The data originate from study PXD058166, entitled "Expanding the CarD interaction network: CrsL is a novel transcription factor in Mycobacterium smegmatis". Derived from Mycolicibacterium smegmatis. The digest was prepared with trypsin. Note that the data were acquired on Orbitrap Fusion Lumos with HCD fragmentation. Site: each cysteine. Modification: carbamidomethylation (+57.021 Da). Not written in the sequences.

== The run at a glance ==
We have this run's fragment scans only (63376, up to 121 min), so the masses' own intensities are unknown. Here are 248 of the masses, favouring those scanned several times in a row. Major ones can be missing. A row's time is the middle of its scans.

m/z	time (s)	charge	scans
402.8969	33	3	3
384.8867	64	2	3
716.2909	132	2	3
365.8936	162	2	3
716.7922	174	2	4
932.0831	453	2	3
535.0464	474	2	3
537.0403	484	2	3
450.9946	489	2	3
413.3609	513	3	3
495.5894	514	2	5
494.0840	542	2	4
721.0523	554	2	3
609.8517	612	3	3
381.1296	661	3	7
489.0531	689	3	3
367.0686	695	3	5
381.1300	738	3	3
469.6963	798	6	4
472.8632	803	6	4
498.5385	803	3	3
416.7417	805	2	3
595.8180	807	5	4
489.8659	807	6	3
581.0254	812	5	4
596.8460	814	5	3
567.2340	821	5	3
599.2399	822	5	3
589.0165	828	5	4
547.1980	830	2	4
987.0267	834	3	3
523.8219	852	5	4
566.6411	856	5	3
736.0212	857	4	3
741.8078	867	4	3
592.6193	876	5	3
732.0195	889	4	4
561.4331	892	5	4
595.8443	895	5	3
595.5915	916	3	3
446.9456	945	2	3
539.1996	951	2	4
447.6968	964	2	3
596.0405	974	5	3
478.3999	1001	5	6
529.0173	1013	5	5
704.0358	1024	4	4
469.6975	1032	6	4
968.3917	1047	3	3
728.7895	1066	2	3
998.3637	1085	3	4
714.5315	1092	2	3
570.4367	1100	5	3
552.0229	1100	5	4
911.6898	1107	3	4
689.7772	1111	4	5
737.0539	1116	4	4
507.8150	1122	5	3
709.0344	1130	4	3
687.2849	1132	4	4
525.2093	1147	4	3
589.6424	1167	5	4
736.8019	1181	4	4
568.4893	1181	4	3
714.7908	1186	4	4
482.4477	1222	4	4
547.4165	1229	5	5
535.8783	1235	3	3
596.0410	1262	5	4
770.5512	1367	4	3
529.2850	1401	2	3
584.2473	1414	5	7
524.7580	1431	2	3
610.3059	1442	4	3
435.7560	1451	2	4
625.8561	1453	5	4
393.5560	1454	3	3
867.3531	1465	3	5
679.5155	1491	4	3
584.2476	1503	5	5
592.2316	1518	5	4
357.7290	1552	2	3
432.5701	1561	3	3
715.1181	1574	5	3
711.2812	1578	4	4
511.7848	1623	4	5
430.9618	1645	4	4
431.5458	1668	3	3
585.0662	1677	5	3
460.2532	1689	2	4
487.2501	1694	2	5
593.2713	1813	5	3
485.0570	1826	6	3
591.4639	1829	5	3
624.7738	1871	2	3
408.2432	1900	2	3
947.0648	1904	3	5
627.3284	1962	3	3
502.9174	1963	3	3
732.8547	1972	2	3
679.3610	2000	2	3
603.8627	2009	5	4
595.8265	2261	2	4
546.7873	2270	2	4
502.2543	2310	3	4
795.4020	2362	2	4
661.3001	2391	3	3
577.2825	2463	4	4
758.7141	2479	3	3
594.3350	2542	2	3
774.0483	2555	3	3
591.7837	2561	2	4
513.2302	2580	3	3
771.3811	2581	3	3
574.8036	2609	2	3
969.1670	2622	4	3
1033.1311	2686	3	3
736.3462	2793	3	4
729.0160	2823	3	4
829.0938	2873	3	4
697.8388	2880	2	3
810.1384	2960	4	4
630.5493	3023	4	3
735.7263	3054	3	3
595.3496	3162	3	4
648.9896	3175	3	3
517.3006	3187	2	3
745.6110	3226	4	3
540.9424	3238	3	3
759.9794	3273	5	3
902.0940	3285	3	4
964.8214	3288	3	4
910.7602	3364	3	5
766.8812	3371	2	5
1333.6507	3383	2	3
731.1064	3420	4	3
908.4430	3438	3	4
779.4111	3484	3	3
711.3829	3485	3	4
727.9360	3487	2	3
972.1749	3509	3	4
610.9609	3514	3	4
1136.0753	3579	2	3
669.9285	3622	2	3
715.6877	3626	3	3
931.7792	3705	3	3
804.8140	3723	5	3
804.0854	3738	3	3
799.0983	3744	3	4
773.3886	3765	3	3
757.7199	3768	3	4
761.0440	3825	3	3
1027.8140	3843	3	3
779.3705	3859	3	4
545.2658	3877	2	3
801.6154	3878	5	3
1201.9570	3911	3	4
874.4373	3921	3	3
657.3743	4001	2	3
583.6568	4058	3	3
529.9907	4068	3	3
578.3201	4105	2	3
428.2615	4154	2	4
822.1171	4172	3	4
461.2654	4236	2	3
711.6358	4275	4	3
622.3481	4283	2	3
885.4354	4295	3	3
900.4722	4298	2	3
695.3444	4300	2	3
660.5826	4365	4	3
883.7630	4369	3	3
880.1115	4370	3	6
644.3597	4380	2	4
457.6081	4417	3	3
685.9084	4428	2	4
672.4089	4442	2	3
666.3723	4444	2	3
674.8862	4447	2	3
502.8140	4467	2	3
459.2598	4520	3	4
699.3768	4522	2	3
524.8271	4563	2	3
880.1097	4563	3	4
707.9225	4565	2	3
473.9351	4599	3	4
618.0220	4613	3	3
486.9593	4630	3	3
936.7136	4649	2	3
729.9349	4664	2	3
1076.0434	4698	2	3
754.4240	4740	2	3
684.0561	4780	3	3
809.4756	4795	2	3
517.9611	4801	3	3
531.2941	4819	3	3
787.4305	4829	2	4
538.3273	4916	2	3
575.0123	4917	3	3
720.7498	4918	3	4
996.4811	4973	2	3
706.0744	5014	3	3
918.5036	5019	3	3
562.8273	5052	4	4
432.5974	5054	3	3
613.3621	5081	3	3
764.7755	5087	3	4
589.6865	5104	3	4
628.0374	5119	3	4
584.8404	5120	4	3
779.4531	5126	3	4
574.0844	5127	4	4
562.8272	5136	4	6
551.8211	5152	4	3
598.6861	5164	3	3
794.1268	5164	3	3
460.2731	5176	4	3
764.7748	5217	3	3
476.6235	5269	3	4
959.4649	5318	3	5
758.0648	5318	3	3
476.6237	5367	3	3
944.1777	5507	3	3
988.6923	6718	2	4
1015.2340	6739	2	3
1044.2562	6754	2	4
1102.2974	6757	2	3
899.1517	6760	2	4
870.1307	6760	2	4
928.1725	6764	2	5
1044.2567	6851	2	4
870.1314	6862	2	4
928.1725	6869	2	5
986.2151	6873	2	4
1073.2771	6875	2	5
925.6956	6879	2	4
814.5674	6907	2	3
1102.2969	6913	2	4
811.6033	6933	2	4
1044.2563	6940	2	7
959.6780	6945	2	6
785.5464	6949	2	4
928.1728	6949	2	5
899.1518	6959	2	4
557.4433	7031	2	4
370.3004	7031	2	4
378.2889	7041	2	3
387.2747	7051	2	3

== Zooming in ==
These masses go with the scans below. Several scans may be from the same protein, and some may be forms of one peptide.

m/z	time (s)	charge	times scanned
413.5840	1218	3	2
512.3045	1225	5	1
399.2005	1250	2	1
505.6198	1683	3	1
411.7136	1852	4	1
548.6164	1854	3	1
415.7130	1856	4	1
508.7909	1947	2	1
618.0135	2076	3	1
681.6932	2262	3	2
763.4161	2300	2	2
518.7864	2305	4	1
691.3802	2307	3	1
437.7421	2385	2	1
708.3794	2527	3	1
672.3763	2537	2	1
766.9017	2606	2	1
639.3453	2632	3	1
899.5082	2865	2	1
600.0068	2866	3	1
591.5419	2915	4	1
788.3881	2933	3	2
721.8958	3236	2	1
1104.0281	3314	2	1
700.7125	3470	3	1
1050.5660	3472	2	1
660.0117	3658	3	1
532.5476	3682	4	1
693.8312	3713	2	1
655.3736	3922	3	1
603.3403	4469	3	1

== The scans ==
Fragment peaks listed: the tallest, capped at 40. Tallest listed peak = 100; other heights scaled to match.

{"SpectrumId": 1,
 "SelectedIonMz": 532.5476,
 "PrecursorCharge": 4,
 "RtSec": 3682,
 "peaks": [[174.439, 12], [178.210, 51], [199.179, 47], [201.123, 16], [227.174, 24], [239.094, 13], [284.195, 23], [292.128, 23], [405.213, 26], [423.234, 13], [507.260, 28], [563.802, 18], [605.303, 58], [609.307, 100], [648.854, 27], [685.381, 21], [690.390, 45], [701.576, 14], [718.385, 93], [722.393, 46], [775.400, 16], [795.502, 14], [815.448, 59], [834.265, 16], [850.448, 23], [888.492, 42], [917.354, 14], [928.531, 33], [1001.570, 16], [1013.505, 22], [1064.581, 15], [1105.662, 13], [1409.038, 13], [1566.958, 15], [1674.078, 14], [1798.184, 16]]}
Labelled peaks: 199.179 [int. IL-28], 227.174 [int. IL], 284.195 [int. LGI], 292.128 [int. YQ], 405.213 [int. LYQ], 507.260 [y8(2+)], 563.802 [y9(2+)], 605.303 [b5], 609.307 [y5], 648.854 [y11(2+)], 690.390 [a6], 718.385 [b6], 722.393 [y6], 850.448 [y7], 888.492 [b8], 1001.570 [b9], 1013.505 [y8]
Shortlist:
#1 YRDLGILGLLYQLPEHAR (high, 99%)
Protein: Transcriptional regulator, CdaR, putative (MSMEG_4006, A0QZF4)

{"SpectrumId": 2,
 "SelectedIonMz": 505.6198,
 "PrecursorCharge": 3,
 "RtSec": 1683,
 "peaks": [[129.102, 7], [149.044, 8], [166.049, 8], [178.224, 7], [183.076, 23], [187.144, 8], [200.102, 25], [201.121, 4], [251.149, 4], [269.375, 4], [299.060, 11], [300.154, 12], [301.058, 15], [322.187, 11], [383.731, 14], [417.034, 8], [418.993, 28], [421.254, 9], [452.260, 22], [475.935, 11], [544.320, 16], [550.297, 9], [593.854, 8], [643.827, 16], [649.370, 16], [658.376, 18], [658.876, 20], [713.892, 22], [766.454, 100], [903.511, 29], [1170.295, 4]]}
Labelled peaks: 183.076 [b2-17], 200.102 [b2], 251.149 [int. IH], 300.154 [int. EVA], 322.187 [int. AIH], 383.731 [y7(2+)], 421.254 [int. VAIH], 452.260 [y8(2+)], 544.320 [y10(2+)], 593.854 [y11(2+)], 649.370 [y12-18(2+)], 658.376 [y12(2+)], 658.876 [y12(2+) 13C], 713.892 [y13-17(2+)], 766.454 [y7], 903.511 [y8]
Shortlist:
#1 AQEVAIHPALRPNV (fairly high, 90%)
Protein: Molybdenum import ATP-binding protein ModC (MSMEG_2014, A0QTZ0)

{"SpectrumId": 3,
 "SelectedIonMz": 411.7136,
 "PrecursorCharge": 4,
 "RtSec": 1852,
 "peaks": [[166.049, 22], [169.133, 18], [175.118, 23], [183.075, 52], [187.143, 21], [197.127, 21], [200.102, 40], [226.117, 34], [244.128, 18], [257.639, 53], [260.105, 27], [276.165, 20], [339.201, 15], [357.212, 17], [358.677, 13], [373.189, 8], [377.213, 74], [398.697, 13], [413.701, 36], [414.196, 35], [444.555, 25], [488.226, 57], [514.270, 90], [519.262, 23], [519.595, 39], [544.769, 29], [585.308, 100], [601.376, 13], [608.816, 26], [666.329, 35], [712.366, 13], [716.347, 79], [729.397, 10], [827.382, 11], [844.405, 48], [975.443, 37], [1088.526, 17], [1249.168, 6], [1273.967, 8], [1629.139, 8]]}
Labelled peaks: 175.118 [y1], 183.075 [b2-17], 200.102 [b2], 244.128 [int. DK], 257.639 [y4(2+)], 260.105 [int. MQ], 276.165 [y2], 357.212 [int. IDK], 358.677 [y6(2+)], 373.189 [int. LMQ], 377.213 [y3], 413.701 [y7-18(2+)], 414.196 [y7-17(2+)], 444.555 [y11(3+)], 488.226 [y8(2+)], 514.270 [y4], 544.769 [y9(2+)], 585.308 [y5], 608.816 [y10(2+)], 666.329 [y11(2+)], 716.347 [y6], 827.382 [y7-17], 844.405 [y7], 975.443 [y8], 1088.526 [y9]
Shortlist:
#1 AQIDKLMQMAHTTR (high, 99%)
Protein: Transcriptional regulator, CdaR, putative (MSMEG_4006, A0QZF4)

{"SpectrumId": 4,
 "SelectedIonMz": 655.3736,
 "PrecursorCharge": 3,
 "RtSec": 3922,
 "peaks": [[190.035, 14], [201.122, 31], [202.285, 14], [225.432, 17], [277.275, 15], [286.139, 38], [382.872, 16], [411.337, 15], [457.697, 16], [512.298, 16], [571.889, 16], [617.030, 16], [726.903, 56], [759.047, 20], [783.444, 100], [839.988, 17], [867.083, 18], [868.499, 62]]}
Labelled peaks: 201.122 [a2], 286.139 [b3], 617.030 [y16(3+)], 726.903 [y12(2+)], 783.444 [y13(2+)], 839.988 [y14(2+)], 868.499 [y15(2+)]
Shortlist:
#1 DLGILGLLYQLPEHARR (fairly high, 90%)
Protein: Transcriptional regulator, CdaR, putative (MSMEG_4006, A0QZF4)

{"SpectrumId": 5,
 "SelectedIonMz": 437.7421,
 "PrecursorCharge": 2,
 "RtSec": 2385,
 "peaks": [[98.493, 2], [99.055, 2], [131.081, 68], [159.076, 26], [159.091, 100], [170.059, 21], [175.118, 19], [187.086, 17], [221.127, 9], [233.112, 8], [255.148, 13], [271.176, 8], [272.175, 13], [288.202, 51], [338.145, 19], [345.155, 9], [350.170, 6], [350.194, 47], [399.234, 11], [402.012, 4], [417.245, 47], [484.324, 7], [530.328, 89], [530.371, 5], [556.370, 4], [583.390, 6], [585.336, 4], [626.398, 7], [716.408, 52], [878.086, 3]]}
Labelled peaks: 131.081 [a2], 159.076 [b2], 159.091 [immonium W], 175.118 [y1], 271.176 [y2-17], 288.202 [y2], 345.155 [b3], 350.194 [y5-17(2+)], 399.234 [y3-18], 417.245 [y3], 530.328 [y4], 716.408 [y5]
Shortlist:
#1 SAWLEIR (high, 98%)
Protein: Transcriptional regulator, CdaR, putative (MSMEG_4006, A0QZF4)

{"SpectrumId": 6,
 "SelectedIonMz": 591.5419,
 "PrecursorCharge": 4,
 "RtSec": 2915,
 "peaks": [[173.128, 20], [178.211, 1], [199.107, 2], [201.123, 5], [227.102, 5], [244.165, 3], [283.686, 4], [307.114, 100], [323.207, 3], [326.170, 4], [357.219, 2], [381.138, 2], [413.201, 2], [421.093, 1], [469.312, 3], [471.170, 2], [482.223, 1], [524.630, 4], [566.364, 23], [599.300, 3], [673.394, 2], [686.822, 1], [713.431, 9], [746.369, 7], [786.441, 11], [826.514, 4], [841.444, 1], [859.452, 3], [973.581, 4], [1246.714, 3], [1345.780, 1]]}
Labelled peaks: 686.822 [y12(2+)]
Shortlist:
#1 GFVTETLGSVADDTPDALDQRR (low, 60%)
Protein: Transcriptional regulator, CdaR, putative (MSMEG_4006, A0QZF4), if the peptide is right

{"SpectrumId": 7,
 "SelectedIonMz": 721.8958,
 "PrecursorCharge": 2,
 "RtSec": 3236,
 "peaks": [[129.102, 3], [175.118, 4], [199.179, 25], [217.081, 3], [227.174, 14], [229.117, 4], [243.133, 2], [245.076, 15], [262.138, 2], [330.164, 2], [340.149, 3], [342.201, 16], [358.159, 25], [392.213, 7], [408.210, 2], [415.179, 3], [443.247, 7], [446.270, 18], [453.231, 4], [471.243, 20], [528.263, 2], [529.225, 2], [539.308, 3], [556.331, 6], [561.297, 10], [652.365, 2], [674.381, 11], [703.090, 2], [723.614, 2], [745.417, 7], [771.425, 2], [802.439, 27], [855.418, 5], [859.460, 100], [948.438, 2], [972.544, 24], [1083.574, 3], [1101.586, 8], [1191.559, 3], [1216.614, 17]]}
Labelled peaks: 175.118 [y1], 199.179 [a2], 217.081 [int. DE-28], 227.174 [b2], 229.117 [int. LD], 243.133 [int. EL], 245.076 [int. DE], 340.149 [int. LDE-18], 342.201 [b3], 358.159 [int. LDE], 443.247 [a4], 446.270 [y4], 453.231 [b4-18], 471.243 [b4], 561.297 [y5], 674.381 [y6], 745.417 [y7], 802.439 [y8], 859.460 [y9], 972.544 [y10], 1083.574 [y11-18], 1101.586 [y11], 1216.614 [y12]
Shortlist:
#1 LLDELGGALDATVR (high, 99%)
Protein: Transcriptional regulator, CdaR, putative (MSMEG_4006, A0QZF4)
Probably mixed in: LGEDNINVVEGNEQFISASK/3 at m/z 721.69, with 392.213 [y4], 415.179 [b4], 529.225 [b5], 652.365 [y6], 855.418 [b8]

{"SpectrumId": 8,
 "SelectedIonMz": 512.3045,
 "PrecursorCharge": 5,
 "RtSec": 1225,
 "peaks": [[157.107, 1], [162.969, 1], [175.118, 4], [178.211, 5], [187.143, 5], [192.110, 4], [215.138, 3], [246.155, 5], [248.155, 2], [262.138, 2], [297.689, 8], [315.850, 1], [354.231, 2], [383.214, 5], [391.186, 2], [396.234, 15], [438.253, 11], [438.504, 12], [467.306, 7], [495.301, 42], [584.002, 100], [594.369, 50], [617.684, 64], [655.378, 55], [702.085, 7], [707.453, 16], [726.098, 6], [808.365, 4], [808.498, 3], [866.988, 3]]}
Labelled peaks: 157.107 [y1-18], 175.118 [y1], 187.143 [int. IT-28], 192.110 [y3(2+)], 215.138 [int. IT], 246.155 [y2], 248.155 [b5(2+)], 297.689 [b6(2+)], 354.231 [b7(2+)], 383.214 [y3], 396.234 [b4], 438.253 [y12(3+)], 467.306 [a5], 495.301 [b5], 584.002 [y16(3+)], 594.369 [b6], 617.684 [y17(3+)], 655.378 [y18(3+)], 702.085 [b20(3+)], 707.453 [b7], 808.498 [b8], 866.988 [y16-17(2+)]
Shortlist:
#1 RPAAVVITPSRPVNPPRPVVAHAR (fairly high, 90%)
Protein: Transcriptional regulator, CdaR, putative (MSMEG_4006, A0QZF4)

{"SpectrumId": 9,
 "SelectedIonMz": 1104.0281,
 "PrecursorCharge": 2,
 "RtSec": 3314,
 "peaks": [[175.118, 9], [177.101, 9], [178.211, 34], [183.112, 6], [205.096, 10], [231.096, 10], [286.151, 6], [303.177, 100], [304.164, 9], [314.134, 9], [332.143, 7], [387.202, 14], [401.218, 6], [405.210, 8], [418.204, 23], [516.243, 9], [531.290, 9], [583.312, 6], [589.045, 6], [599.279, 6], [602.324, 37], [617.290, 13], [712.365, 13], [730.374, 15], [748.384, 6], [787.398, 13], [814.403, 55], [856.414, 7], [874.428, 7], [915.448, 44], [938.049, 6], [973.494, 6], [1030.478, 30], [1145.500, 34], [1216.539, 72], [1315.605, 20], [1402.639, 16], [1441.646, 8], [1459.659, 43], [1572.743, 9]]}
Labelled peaks: 175.118 [y1], 177.101 [a2], 205.096 [b2], 231.096 [int. TE], 286.151 [b3-18], 303.177 [y2], 304.164 [b3], 314.134 [int. DTP], 332.143 [int. TET], 387.202 [b4-18], 405.210 [b4], 418.204 [y3], 516.243 [b5-18], 531.290 [y4], 602.324 [y5], 617.290 [b6-18], 730.374 [b7-18], 748.384 [b7], 787.398 [b8-18], 814.403 [y7], 874.428 [b9-18], 915.448 [y8], 973.494 [b10-18], 1030.478 [y9], 1145.500 [y10], 1216.539 [y11], 1315.605 [y12], 1402.639 [y13], 1441.646 [y14-18], 1459.659 [y14], 1572.743 [y15]
Shortlist:
#1 GFVTETLGSVADDTPDALDQR (high, 99%)
Protein: Transcriptional regulator, CdaR, putative (MSMEG_4006, A0QZF4)

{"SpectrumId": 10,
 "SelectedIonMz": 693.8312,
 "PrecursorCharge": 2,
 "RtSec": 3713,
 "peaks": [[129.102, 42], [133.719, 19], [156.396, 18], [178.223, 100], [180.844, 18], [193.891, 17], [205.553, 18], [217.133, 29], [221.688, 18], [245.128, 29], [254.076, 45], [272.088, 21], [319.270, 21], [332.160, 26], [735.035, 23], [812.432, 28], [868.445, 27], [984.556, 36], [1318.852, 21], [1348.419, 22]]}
Labelled peaks: no assignments
Shortlist: none found

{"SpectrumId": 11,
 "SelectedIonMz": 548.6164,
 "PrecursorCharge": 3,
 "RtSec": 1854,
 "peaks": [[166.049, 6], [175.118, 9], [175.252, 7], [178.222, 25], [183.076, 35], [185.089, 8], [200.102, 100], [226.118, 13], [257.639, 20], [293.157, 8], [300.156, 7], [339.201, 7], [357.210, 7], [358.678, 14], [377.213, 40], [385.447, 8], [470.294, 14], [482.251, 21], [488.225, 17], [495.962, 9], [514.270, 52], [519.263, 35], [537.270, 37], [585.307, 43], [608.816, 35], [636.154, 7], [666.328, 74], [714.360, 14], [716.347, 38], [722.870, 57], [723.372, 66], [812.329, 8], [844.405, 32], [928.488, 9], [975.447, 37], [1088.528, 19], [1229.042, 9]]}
The same neutral mass as scan 3, at another charge and at about the same time. Shared peaks include scan 3's y6, y6(2+), y7, y8, y8(2+), y9, y10(2+) and y11(2+).
Labelled peaks: 175.118 [y1], 183.076 [b2-17], 200.102 [b2], 257.639 [y4(2+)], 293.157 [y5(2+)], 357.210 [int. IDK], 358.678 [y6(2+)], 377.213 [y3], 470.294 [int. IDKL], 482.251 [y12(3+)], 488.225 [y8(2+)], 514.270 [y4], 585.307 [y5], 608.816 [y10(2+)], 666.328 [y11(2+)], 714.360 [y12-17(2+)], 716.347 [y6], 722.870 [y12(2+)], 723.372 [y12(2+) 13C], 844.405 [y7], 928.488 [b8], 975.447 [y8], 1088.528 [y9]
Shortlist:
#1 AQIDKLMQMAHTTR (high, 99%)
Protein: Transcriptional regulator, CdaR, putative (MSMEG_4006, A0QZF4)

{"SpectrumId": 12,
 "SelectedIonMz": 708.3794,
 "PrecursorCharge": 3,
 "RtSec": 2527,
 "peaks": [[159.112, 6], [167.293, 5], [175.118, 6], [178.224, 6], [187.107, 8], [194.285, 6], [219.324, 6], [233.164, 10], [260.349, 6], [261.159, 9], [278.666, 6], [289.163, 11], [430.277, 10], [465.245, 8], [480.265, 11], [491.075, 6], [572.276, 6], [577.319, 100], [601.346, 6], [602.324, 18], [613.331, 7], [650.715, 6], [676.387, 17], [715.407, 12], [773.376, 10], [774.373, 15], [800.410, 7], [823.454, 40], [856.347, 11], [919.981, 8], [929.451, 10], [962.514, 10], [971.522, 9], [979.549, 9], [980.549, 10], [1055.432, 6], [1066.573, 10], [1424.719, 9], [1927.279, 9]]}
Labelled peaks: 159.112 [a2], 175.118 [y1], 187.107 [b2], 289.163 [y5(2+)], 480.265 [y4], 577.319 [y5], 676.387 [y6], 823.454 [y7], 962.514 [y9-17], 979.549 [y9], 980.549 [y9 13C], 1066.573 [y10], 1424.719 [y14]
Shortlist:
#1 VSVGGTVVADTASGVFVPPHAR (fairly high, 90%)
Protein: Molybdenum import ATP-binding protein ModC (MSMEG_2014, A0QTZ0)

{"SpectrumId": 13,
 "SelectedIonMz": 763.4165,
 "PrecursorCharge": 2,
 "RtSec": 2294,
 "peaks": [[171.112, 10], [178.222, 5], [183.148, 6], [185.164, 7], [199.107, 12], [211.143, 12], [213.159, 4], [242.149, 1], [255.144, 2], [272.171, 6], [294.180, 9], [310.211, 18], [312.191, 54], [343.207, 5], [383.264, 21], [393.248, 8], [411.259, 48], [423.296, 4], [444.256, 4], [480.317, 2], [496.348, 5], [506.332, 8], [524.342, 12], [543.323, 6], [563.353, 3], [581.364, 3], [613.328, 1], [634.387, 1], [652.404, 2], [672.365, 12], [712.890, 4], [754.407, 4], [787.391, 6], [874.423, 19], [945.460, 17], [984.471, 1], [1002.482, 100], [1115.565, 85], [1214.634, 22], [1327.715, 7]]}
Labelled peaks: 171.112 [a2], 183.148 [int. PL-28], 185.164 [int. LV-28], 199.107 [b2], 211.143 [int. PL], 213.159 [int. LV], 242.149 [int. IGA], 255.144 [y2-17], 272.171 [y2], 294.180 [b3-18], 310.211 [int. PLV], 312.191 [b3], 343.207 [y3], 383.264 [a4], 393.248 [b4-18], 411.259 [b4], 423.296 [int. PLVI], 444.256 [y4], 480.317 [int. PLVIG], 496.348 [a5], 506.332 [b5-18], 524.342 [b5], 543.323 [y5], 563.353 [b6-18], 581.364 [b6], 634.387 [b7-18], 652.404 [b7], 672.365 [y6], 712.890 [y14(2+)], 754.407 [prec-18(2+)], 787.391 [y7], 874.423 [y8], 945.460 [y9], 984.471 [y10-18], 1002.482 [y10], 1115.565 [y11], 1214.634 [y12], 1327.715 [y13]
Shortlist:
#1 TPLVIGASDEVTAPR (high, 99%)
Protein: Transcriptional regulator, CdaR, putative (MSMEG_4006, A0QZF4)

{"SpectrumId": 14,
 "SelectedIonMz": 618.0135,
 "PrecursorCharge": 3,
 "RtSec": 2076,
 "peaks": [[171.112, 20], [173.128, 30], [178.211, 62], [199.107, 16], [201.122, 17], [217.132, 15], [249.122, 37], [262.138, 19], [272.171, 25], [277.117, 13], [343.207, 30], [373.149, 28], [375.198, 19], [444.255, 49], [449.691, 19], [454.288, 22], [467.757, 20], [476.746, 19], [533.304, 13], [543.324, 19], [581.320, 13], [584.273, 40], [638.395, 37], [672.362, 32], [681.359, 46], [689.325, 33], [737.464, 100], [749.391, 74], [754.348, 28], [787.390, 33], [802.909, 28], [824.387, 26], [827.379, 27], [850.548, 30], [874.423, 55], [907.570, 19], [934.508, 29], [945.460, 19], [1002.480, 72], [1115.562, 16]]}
Against scan 13, the neutral mass is about 326.20 Da heavier. Shared peaks include scan 13's y4, y5, y6, y7, y8, y9, y10 and y11. Moved by the same mass: that scan's b3 to 638.395 (b6 here), b4 to 737.464 (b7 here), b5 to 850.548 (b8 here), b6 to 907.570 (b9 here).
Labelled peaks: 171.112 [b2], 173.128 [int. VT-28], 199.107 [int. TP], 201.122 [int. VT], 272.171 [y2], 343.207 [y3], 444.255 [y4], 454.288 [b9(2+)], 543.324 [y5], 638.395 [b6], 672.362 [y6], 737.464 [b7], 787.390 [y7], 850.548 [b8], 874.423 [y8], 907.570 [b9], 945.460 [y9], 1002.480 [y10], 1115.562 [y11]
Shortlist:
#1 AVRTPLVIGASDEVTAPR (high, 99%)
Protein: Transcriptional regulator, CdaR, putative (MSMEG_4006, A0QZF4)

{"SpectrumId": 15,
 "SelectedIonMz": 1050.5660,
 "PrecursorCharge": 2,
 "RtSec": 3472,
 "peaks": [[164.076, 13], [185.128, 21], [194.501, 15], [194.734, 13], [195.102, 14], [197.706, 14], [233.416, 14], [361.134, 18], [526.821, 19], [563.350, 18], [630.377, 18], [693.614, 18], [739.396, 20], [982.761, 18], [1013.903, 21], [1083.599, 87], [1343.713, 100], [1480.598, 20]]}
Labelled peaks: 185.128 [b2], 361.134 [int. TGSD], 630.377 [y6], 739.396 [b8-18], 1083.599 [y11], 1343.713 [y13]
Shortlist:
#1 ALVTGSDLPYPEGVAAAEVLK (low, 60%)
Protein: Oligopeptide transporter OPT (MSMEI_1273, I7G591), if the peptide is right

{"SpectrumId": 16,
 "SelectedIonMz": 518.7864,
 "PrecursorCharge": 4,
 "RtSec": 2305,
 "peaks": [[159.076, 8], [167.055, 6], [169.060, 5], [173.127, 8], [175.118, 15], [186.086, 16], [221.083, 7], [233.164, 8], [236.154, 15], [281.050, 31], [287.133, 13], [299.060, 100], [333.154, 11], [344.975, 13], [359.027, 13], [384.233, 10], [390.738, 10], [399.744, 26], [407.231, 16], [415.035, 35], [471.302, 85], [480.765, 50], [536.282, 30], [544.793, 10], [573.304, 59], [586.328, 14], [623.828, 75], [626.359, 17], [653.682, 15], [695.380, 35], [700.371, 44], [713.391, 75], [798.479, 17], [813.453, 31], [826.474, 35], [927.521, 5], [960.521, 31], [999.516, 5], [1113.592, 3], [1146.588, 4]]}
Labelled peaks: 159.076 [int. TG], 175.118 [y1], 186.086 [int. GQ], 236.154 [y4(2+)], 287.133 [int. TGQ], 333.154 [int. GQF], 384.233 [b3], 407.231 [y7(2+)], 471.302 [y4], 480.765 [y8(2+)], 536.282 [y9-17(2+)], 544.793 [y9(2+)], 573.304 [y10(2+)], 586.328 [y5], 623.828 [y11(2+)], 626.359 [b5], 653.682 [y17(3+)], 695.380 [b6-18], 700.371 [y6], 713.391 [b6], 798.479 [a7], 813.453 [y7], 826.474 [b7], 927.521 [b8], 960.521 [y8]
Shortlist:
#1 INRIESITGQFLNDPAKR (high, 99%)
Protein: Transcriptional regulator, CdaR, putative (MSMEG_4006, A0QZF4)

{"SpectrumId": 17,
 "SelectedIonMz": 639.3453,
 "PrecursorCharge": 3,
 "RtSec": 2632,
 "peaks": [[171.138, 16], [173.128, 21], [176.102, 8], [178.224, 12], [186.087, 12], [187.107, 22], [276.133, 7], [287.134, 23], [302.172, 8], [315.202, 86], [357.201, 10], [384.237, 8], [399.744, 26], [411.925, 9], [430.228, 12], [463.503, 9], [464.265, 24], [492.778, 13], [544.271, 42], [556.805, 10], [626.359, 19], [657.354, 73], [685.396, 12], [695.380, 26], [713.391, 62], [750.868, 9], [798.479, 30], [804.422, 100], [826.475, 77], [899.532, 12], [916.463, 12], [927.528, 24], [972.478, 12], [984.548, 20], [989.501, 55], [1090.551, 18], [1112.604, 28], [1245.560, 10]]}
Relative to scan 16, the neutral mass is about 156.10 Da lighter. Recurring here: that scan's b3, b5, b6, b7 and b8. Moved by the same mass: that scan's y4 to 315.202 (y3 here), y5 to 430.228 (y4 here), y6 to 544.271 (y5 here), y7 to 657.354 (y6 here), y8 to 804.422 (y7 here).
Labelled peaks: 186.087 [int. GQ], 276.133 [int. QF], 287.134 [int. TGQ], 302.172 [int. SIT], 315.202 [y3], 357.201 [b6(2+)], 384.237 [b3], 430.228 [y4], 464.265 [b8(2+)], 492.778 [b9(2+)], 544.271 [y5], 556.805 [b10(2+)], 626.359 [b5], 657.354 [y6], 685.396 [a6], 695.380 [b6-18], 713.391 [b6], 798.479 [a7], 804.422 [y7], 826.475 [b7], 899.532 [a8], 927.528 [b8], 972.478 [y9-17], 984.548 [b9], 989.501 [y9], 1090.551 [y10], 1112.604 [b10]
Shortlist:
#1 INRIESITGQFLNDPAK (high, 99%)
Protein: Transcriptional regulator, CdaR, putative (MSMEG_4006, A0QZF4)

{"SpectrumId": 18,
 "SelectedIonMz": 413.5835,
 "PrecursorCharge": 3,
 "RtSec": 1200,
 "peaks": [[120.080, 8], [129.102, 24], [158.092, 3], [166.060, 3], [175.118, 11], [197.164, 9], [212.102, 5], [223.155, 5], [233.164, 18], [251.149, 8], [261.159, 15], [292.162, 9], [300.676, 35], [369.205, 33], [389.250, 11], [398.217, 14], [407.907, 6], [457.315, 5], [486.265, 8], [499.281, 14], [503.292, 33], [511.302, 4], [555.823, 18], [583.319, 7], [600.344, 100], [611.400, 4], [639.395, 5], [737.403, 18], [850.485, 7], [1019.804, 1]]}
Labelled peaks: 120.080 [immonium F], 158.092 [y1-17], 175.118 [y1], 212.102 [int. PN], 223.155 [int. IH-28], 233.164 [int. LF-28], 251.149 [int. IH], 261.159 [int. LF], 292.162 [y5-17(2+)], 300.676 [y5(2+)], 369.205 [y6(2+)], 389.250 [b3], 398.217 [int. FIH], 407.907 [prec-17(3+)], 486.265 [y4-17], 499.281 [y8(2+)], 503.292 [y4], 511.302 [int. LFIH], 555.823 [y9(2+)], 583.319 [y5-17], 600.344 [y5], 611.400 [a5], 639.395 [b5], 737.403 [y6], 850.485 [b7]
Shortlist:
#1 KLFIHPNTLR (high, 99%)
Protein: Transcriptional regulator, CdaR, putative (MSMEG_4006, A0QZF4)

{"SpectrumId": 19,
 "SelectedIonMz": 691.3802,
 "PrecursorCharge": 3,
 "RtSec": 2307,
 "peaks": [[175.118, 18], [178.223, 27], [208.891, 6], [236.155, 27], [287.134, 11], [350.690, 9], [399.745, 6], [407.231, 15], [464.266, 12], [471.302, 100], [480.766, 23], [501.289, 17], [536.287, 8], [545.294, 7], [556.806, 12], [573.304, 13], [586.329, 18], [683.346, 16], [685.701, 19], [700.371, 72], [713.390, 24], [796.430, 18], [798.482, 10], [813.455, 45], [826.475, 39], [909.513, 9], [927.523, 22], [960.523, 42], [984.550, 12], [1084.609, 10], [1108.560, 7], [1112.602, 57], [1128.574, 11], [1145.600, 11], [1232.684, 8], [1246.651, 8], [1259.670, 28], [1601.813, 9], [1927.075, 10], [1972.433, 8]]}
Same neutral mass as scan 16, in a different charge state and at about the same time. Recurring here: that scan's y4(2+), y5, y6, y7, y7(2+), y8, y8(2+) and y10(2+).
Labelled peaks: 175.118 [y1], 236.155 [y4(2+)], 287.134 [int. TGQ], 350.690 [y6(2+)], 407.231 [y7(2+)], 464.266 [b8(2+)], 471.302 [y4], 480.766 [y8(2+)], 556.806 [b10(2+)], 573.304 [y10(2+)], 586.329 [y5], 683.346 [y6-17], 685.701 [prec-17(3+)], 700.371 [y6], 713.390 [b6], 796.430 [y7-17], 798.482 [a7], 813.455 [y7], 826.475 [b7], 909.513 [b8-18], 927.523 [b8], 960.523 [y8], 984.550 [b9], 1084.609 [a10], 1112.602 [b10], 1128.574 [y10-17], 1145.600 [y10], 1246.651 [y11], 1259.670 [b11], 1601.813 [b14]
Shortlist:
#1 INRIESITGQFLNDPAKR (high, 99%)
Protein: Transcriptional regulator, CdaR, putative (MSMEG_4006, A0QZF4)

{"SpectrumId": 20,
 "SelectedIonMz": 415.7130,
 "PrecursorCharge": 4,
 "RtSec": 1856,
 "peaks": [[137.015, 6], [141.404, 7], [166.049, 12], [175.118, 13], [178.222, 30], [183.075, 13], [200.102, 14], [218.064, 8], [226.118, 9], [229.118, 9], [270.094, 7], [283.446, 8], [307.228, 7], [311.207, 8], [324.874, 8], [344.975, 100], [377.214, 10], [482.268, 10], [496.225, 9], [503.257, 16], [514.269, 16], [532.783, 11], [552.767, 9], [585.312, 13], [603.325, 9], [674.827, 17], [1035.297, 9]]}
Against scan 11, the neutral mass is about 16.00 Da heavier. The peaks in common include scan 11's b2, y1, y3, y4 and y5. Shifted by that mass, divided by the ion's charge: that scan's y8(2+) to 496.225.
Labelled peaks: 175.118 [y1], 183.075 [b2-17], 200.102 [b2], 377.214 [y3], 496.225 [y8(2+)], 514.269 [y4], 552.767 [y9(2+)], 585.312 [y5]
Shortlist:
#1 AQIDKLM(+15.99)QMAHTTR (low, 50%)
#2 AQIDKLMQM(+15.99)AHTTR (low, 45%)
The fragments leave the site open.
Protein: Transcriptional regulator, CdaR, putative (MSMEG_4006, A0QZF4)

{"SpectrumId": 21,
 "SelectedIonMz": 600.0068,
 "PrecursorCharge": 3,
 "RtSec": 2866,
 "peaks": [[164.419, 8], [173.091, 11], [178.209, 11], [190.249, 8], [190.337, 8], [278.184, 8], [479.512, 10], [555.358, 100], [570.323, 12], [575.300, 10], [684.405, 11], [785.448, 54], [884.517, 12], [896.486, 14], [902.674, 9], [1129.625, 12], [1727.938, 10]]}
Labelled peaks: 278.184 [y5(2+)], 555.358 [y5], 570.323 [b6], 684.405 [y6], 785.448 [y7], 884.517 [y8], 896.486 [b10-18], 1129.625 [y11]
Shortlist:
#1 IAGTNLVSGTVTEPGILR (fairly high, 90%)
Protein: Molybdenum import ATP-binding protein ModC (MSMEG_2014, A0QTZ0)

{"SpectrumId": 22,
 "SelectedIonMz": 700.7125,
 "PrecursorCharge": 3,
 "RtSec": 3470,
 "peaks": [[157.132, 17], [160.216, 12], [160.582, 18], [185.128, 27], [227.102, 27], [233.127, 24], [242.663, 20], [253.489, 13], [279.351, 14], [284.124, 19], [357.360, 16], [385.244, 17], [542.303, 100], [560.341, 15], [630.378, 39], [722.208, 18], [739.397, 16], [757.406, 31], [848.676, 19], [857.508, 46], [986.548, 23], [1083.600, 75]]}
Labelled peaks: 157.132 [a2], 185.128 [b2], 227.102 [int. PE], 284.124 [int. PEG], 385.244 [b4], 542.303 [y11(2+)], 630.378 [y6], 739.397 [b8-18], 757.406 [b8], 857.508 [y9], 986.548 [y10], 1083.600 [y11]
Shortlist:
#1 ALVTGSDLPYPEGVAAAEVLK (fairly high, 90%)
Protein: Oligopeptide transporter OPT (MSMEI_1273, I7G591)

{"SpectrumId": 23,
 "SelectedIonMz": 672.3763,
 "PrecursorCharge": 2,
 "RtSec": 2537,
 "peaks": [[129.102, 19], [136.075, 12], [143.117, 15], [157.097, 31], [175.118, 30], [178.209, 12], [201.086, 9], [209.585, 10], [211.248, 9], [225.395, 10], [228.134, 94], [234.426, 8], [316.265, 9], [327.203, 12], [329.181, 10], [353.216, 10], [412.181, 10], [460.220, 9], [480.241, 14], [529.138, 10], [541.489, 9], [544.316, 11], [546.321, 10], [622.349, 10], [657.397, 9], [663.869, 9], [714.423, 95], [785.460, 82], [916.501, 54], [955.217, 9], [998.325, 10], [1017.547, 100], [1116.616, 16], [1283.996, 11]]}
Labelled peaks: 129.102 [a2], 157.097 [b2], 175.118 [y1], 228.134 [b3], 327.203 [b4], 544.316 [y4], 657.397 [y5], 714.423 [y6], 785.460 [y7], 916.501 [y8], 1017.547 [y9], 1116.616 [y10]
Shortlist:
#1 GVAVTMAGIQQLR (high, 99%)
Protein: Transcriptional regulator, CdaR, putative (MSMEG_4006, A0QZF4)

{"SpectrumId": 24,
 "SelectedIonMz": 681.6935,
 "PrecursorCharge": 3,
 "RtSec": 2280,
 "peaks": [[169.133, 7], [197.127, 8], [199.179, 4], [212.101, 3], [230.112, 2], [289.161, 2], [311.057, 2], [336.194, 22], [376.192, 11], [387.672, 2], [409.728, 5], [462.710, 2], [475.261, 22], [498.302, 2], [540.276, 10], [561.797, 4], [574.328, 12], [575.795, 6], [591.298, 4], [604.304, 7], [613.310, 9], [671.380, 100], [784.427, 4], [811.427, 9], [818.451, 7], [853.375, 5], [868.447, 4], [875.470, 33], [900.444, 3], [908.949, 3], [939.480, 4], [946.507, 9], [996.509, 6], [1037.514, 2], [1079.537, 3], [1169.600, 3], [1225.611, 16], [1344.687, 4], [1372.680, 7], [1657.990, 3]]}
Labelled peaks: 169.133 [int. PV-28], 197.127 [int. PV], 199.179 [a2], 212.101 [int. AGT-18], 230.112 [int. AGT], 289.161 [y3], 336.194 [y7(2+)], 376.192 [y4], 409.728 [y8(2+)], 475.261 [y5], 498.302 [b4], 540.276 [b11-18(2+)], 574.328 [y6], 575.795 [b12-18(2+)], 604.304 [b13-18(2+)], 613.310 [b13(2+)], 671.380 [y7], 811.427 [b7], 818.451 [y8], 868.447 [b8], 875.470 [y9], 908.949 [y19(2+)], 939.480 [b9], 946.507 [y10], 996.509 [b10], 1079.537 [b11-18], 1225.611 [b13], 1344.687 [a14], 1372.680 [b14]
Shortlist:
#1 LLDRPTN(+0.98)GAGTAGFPVVSGGR (fairly high, 95%)
Protein: Transcriptional regulator, CdaR, putative (MSMEG_4006, A0QZF4)

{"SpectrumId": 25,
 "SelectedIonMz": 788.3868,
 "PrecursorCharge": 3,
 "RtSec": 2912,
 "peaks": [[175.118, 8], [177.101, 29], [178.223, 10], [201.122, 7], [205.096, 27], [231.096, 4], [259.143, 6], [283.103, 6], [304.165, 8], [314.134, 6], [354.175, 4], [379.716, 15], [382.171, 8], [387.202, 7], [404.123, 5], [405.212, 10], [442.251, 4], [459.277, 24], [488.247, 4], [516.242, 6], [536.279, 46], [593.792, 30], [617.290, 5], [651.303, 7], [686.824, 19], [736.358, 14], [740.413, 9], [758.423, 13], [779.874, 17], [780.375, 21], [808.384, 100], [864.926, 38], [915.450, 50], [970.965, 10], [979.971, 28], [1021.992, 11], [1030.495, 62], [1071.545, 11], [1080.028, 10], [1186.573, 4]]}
Compared with scan 9, the neutral mass is about 156.10 Da heavier. Recurring here: scan 9's b2, b3, b4 and y1. Moved by the same mass: that scan's y2 to 459.277 (y3 here), y5 to 758.423 (y6 here), y8 to 1071.545 (y9 here), y9 to 1186.573 (y10 here).
Labelled peaks: 175.118 [y1], 177.101 [a2], 201.122 [int. VT], 205.096 [b2], 231.096 [int. TE], 304.165 [b3], 314.134 [int. DTP], 379.716 [y6(2+)], 387.202 [b4-18], 405.212 [b4], 442.251 [y3-17], 459.277 [y3], 516.242 [b5-18], 536.279 [y9(2+)], 593.792 [y10(2+)], 617.290 [b6-18], 651.303 [y11(2+)], 686.824 [y12(2+)], 736.358 [y13(2+)], 740.413 [y6-18], 758.423 [y6], 779.874 [y14(2+)], 780.375 [y14(2+) 13C], 808.384 [y15(2+)], 864.926 [y16(2+)], 915.450 [y17(2+)], 970.965 [y18-18(2+)], 979.971 [y18(2+)], 1030.495 [y19(2+)], 1071.545 [y9], 1080.028 [y20(2+)], 1186.573 [y10]
Shortlist:
#1 GFVTETLGSVADDTPDALDQRR (high, 99%)
Protein: Transcriptional regulator, CdaR, putative (MSMEG_4006, A0QZF4)

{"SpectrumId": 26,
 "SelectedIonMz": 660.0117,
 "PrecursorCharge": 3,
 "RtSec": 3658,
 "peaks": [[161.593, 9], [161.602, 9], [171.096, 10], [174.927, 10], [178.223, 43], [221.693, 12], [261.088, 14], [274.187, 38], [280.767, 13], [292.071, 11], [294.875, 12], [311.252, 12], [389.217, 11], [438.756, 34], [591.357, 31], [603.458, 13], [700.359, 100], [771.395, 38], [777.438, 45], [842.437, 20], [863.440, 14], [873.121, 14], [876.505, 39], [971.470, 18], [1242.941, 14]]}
Labelled peaks: 261.088 [int. ME], 274.187 [y2], 389.217 [y3], 438.756 [b8(2+)], 591.357 [b6], 700.359 [y6], 771.395 [y7], 777.438 [b7], 842.437 [y8], 876.505 [b8], 971.470 [y9]
Shortlist:
#1 HGVALLWVMEAAPVDDVR (high, 99%)
Protein: Transcriptional regulator, CdaR, putative (MSMEG_4006, A0QZF4)

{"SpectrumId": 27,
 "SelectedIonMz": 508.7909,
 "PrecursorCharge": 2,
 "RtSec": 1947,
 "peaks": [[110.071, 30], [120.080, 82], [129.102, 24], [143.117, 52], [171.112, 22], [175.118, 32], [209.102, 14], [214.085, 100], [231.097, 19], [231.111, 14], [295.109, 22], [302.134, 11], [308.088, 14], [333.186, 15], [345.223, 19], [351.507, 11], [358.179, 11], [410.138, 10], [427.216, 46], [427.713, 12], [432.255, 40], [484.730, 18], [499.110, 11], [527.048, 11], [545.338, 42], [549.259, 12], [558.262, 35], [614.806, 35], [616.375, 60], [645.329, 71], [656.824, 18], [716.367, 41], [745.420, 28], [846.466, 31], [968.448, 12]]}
Labelled peaks: 143.117 [a2], 171.112 [b2], 175.118 [y1], 302.134 [int. TEA], 333.186 [y3], 432.255 [y4], 545.338 [y5], 616.375 [y6], 745.420 [y7], 846.466 [y8]
Shortlist:
#1 GITEALVSAR (high, 99%)
Protein: Oligopeptide transporter OPT (MSMEI_1273, I7G591)
Probably mixed in: FM(+15.99)IFDHAGNEVAR/3 at m/z 508.24, with 295.109 [b2], 345.223 [y3], 645.329 [y6], 716.367 [y7], 968.448 [y9]

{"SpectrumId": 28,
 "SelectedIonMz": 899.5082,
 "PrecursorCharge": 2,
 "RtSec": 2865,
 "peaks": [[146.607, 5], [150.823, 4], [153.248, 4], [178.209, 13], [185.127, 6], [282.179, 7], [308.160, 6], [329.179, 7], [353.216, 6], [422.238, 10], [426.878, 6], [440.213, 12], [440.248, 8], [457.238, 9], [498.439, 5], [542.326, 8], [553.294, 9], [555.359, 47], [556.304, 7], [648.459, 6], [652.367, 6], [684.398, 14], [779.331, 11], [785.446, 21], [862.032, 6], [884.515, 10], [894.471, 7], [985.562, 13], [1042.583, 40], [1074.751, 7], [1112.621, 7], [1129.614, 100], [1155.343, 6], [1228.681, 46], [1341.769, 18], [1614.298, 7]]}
Same neutral mass as scan 21, in a different charge state and at about the same time. The peaks in common include scan 21's y5, y6, y7, y8 and y11.
Labelled peaks: 185.127 [b2], 329.179 [int. TNL], 440.213 [b5-17], 457.238 [b5], 553.294 [b6-17], 555.359 [y5], 556.304 [y11-18(2+)], 652.367 [b7-17], 684.398 [y6], 785.446 [y7], 884.515 [y8], 985.562 [y9], 1042.583 [y10], 1129.614 [y11], 1228.681 [y12], 1341.769 [y13]
Shortlist:
#1 IAGTNLVSGTVTEPGILR (high, 99%)
Protein: Molybdenum import ATP-binding protein ModC (MSMEG_2014, A0QTZ0)

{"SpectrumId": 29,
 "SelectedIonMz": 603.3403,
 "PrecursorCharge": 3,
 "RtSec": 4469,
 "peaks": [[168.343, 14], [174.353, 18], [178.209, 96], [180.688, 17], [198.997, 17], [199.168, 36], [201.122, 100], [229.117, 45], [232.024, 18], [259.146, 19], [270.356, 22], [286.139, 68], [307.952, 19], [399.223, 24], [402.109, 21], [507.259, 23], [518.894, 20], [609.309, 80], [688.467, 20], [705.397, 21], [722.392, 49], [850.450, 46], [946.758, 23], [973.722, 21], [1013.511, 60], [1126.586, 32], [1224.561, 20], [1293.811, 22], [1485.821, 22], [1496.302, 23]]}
Compared with scan 1, the neutral mass is about 319.16 Da lighter. Shared peaks include scan 1's y5, y6, y7, y8 and y8(2+). Moved by the same mass: scan 1's b5 to 286.139 (b3 here), b6 to 399.223 (b4 here).
Labelled peaks: 201.122 [a2], 229.117 [b2], 286.139 [b3], 399.223 [b4], 507.259 [y8(2+)], 609.309 [y5], 705.397 [y12(2+)], 722.392 [y6], 850.450 [y7], 1013.511 [y8], 1126.586 [y9]
Shortlist:
#1 DLGILGLLYQLPEHAR (high, 99%)
Protein: Transcriptional regulator, CdaR, putative (MSMEG_4006, A0QZF4)

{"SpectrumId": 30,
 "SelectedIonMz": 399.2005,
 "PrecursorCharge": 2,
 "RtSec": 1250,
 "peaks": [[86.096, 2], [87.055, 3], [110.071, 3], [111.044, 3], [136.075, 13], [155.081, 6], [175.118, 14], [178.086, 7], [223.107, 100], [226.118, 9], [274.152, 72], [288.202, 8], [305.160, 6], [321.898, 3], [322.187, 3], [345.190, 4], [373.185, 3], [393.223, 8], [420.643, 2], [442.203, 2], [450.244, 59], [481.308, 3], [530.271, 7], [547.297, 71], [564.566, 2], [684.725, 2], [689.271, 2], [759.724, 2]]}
Labelled peaks: 136.075 [immonium Y], 155.081 [int. PG], 175.118 [y1], 223.107 [a2], 226.118 [int. PGA], 274.152 [y5(2+)], 305.160 [y2-17], 322.187 [y2], 373.185 [int. PGAF], 393.223 [y3], 450.244 [y4], 530.271 [y5-17], 547.297 [y5]
Shortlist:
#1 SYPGAFR (high, 98%)
Protein: Transcriptional regulator, CdaR, putative (MSMEG_4006, A0QZF4)

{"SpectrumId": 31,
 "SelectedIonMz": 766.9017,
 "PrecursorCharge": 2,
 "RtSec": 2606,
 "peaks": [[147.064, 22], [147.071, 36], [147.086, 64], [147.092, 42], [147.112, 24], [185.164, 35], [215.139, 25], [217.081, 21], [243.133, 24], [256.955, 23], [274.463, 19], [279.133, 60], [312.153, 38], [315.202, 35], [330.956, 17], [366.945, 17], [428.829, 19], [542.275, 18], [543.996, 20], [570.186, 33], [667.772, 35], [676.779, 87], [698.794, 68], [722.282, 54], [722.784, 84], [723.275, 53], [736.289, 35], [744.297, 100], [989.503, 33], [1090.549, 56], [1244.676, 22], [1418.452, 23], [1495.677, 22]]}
Compared with scan 17, this peptide measures about 383.23 Da lighter. The peaks in common include that scan's y3, y9 and y10. Shifted by that mass: scan 17's b5 to 243.133 (b2 here).
Labelled peaks: 147.112 [y1], 215.139 [a2], 243.133 [b2], 312.153 [b3-18], 315.202 [y3], 989.503 [y9], 1090.549 [y10]
Shortlist:
#1 IESITGQFLNDPAK (fairly high, 90%)
Protein: Transcriptional regulator, CdaR, putative (MSMEG_4006, A0QZF4)

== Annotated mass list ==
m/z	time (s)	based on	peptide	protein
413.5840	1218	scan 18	KLFIHPNTLR	Transcriptional regulator, CdaR, putative (A0QZF4)
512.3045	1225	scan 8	RPAAVVITPSRPVNPPRPVVAHAR	Transcriptional regulator, CdaR, putative (A0QZF4)
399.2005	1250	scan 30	SYPGAFR	Transcriptional regulator, CdaR, putative (A0QZF4)
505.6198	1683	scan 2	AQEVAIHPALRPNV	Molybdenum import ATP-binding protein ModC (A0QTZ0)
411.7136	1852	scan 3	AQIDKLMQMAHTTR	Transcriptional regulator, CdaR, putative (A0QZF4)
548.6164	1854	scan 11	AQIDKLMQMAHTTR	Transcriptional regulator, CdaR, putative (A0QZF4)
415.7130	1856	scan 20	AQIDKLM(+15.99)QMAHTTR (site uncertain)	Transcriptional regulator, CdaR, putative (A0QZF4)
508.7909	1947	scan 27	GITEALVSAR	Oligopeptide transporter OPT (I7G591)
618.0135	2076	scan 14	AVRTPLVIGASDEVTAPR	Transcriptional regulator, CdaR, putative (A0QZF4)
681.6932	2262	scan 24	LLDRPTN(+0.98)GAGTAGFPVVSGGR	Transcriptional regulator, CdaR, putative (A0QZF4)
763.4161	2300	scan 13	TPLVIGASDEVTAPR	Transcriptional regulator, CdaR, putative (A0QZF4)
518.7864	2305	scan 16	INRIESITGQFLNDPAKR	Transcriptional regulator, CdaR, putative (A0QZF4)
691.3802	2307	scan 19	INRIESITGQFLNDPAKR	Transcriptional regulator, CdaR, putative (A0QZF4)
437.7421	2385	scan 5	SAWLEIR	Transcriptional regulator, CdaR, putative (A0QZF4)
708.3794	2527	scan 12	VSVGGTVVADTASGVFVPPHAR	Molybdenum import ATP-binding protein ModC (A0QTZ0)
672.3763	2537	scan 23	GVAVTMAGIQQLR	Transcriptional regulator, CdaR, putative (A0QZF4)
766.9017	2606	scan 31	IESITGQFLNDPAK	Transcriptional regulator, CdaR, putative (A0QZF4)
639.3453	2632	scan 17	INRIESITGQFLNDPAK	Transcriptional regulator, CdaR, putative (A0QZF4)
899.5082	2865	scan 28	IAGTNLVSGTVTEPGILR	Molybdenum import ATP-binding protein ModC (A0QTZ0)
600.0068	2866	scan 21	IAGTNLVSGTVTEPGILR	Molybdenum import ATP-binding protein ModC (A0QTZ0)
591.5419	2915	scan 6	GFVTETLGSVADDTPDALDQRR (uncertain)	Transcriptional regulator, CdaR, putative (A0QZF4), if the peptide is right
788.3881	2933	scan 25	GFVTETLGSVADDTPDALDQRR	Transcriptional regulator, CdaR, putative (A0QZF4)
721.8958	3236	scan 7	LLDELGGALDATVR	Transcriptional regulator, CdaR, putative (A0QZF4)
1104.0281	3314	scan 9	GFVTETLGSVADDTPDALDQR	Transcriptional regulator, CdaR, putative (A0QZF4)
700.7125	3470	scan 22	ALVTGSDLPYPEGVAAAEVLK	Oligopeptide transporter OPT (I7G591)
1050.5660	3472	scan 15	ALVTGSDLPYPEGVAAAEVLK (uncertain)	Oligopeptide transporter OPT (I7G591), if the peptide is right
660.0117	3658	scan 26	HGVALLWVMEAAPVDDVR	Transcriptional regulator, CdaR, putative (A0QZF4)
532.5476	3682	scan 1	YRDLGILGLLYQLPEHAR	Transcriptional regulator, CdaR, putative (A0QZF4)
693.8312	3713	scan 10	not assigned	-
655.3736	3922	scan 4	DLGILGLLYQLPEHARR	Transcriptional regulator, CdaR, putative (A0QZF4)
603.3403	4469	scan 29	DLGILGLLYQLPEHAR	Transcriptional regulator, CdaR, putative (A0QZF4)

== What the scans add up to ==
- Scans 1, 3, 4, 5, 7, 8, 9, 11, 13, 14, 16, 17, 18, 19, 20, 23, 24, 25, 26, 29, 30 and 31: 19 peptides of Transcriptional regulator, CdaR, putative (MSMEG_4006, A0QZF4). These scans cover residues 87-110, 112-143, 165-206, 286-298, 341-365, 386-426, 444-453 and 456-473 of its 492 residues. Scan 6 may belong here too.
- Scans 2, 12, 21 and 28: 3 peptides of Molybdenum import ATP-binding protein ModC (MSMEG_2014, A0QTZ0). These scans cover residues 55-76, 234-251 and 348-361 of its 361 residues.
- Scans 22 and 27: 2 peptides of Oligopeptide transporter OPT (MSMEI_1273, I7G591). These scans cover residues 130-150 and 291-300 of its 663 residues. Scan 15 may belong here too.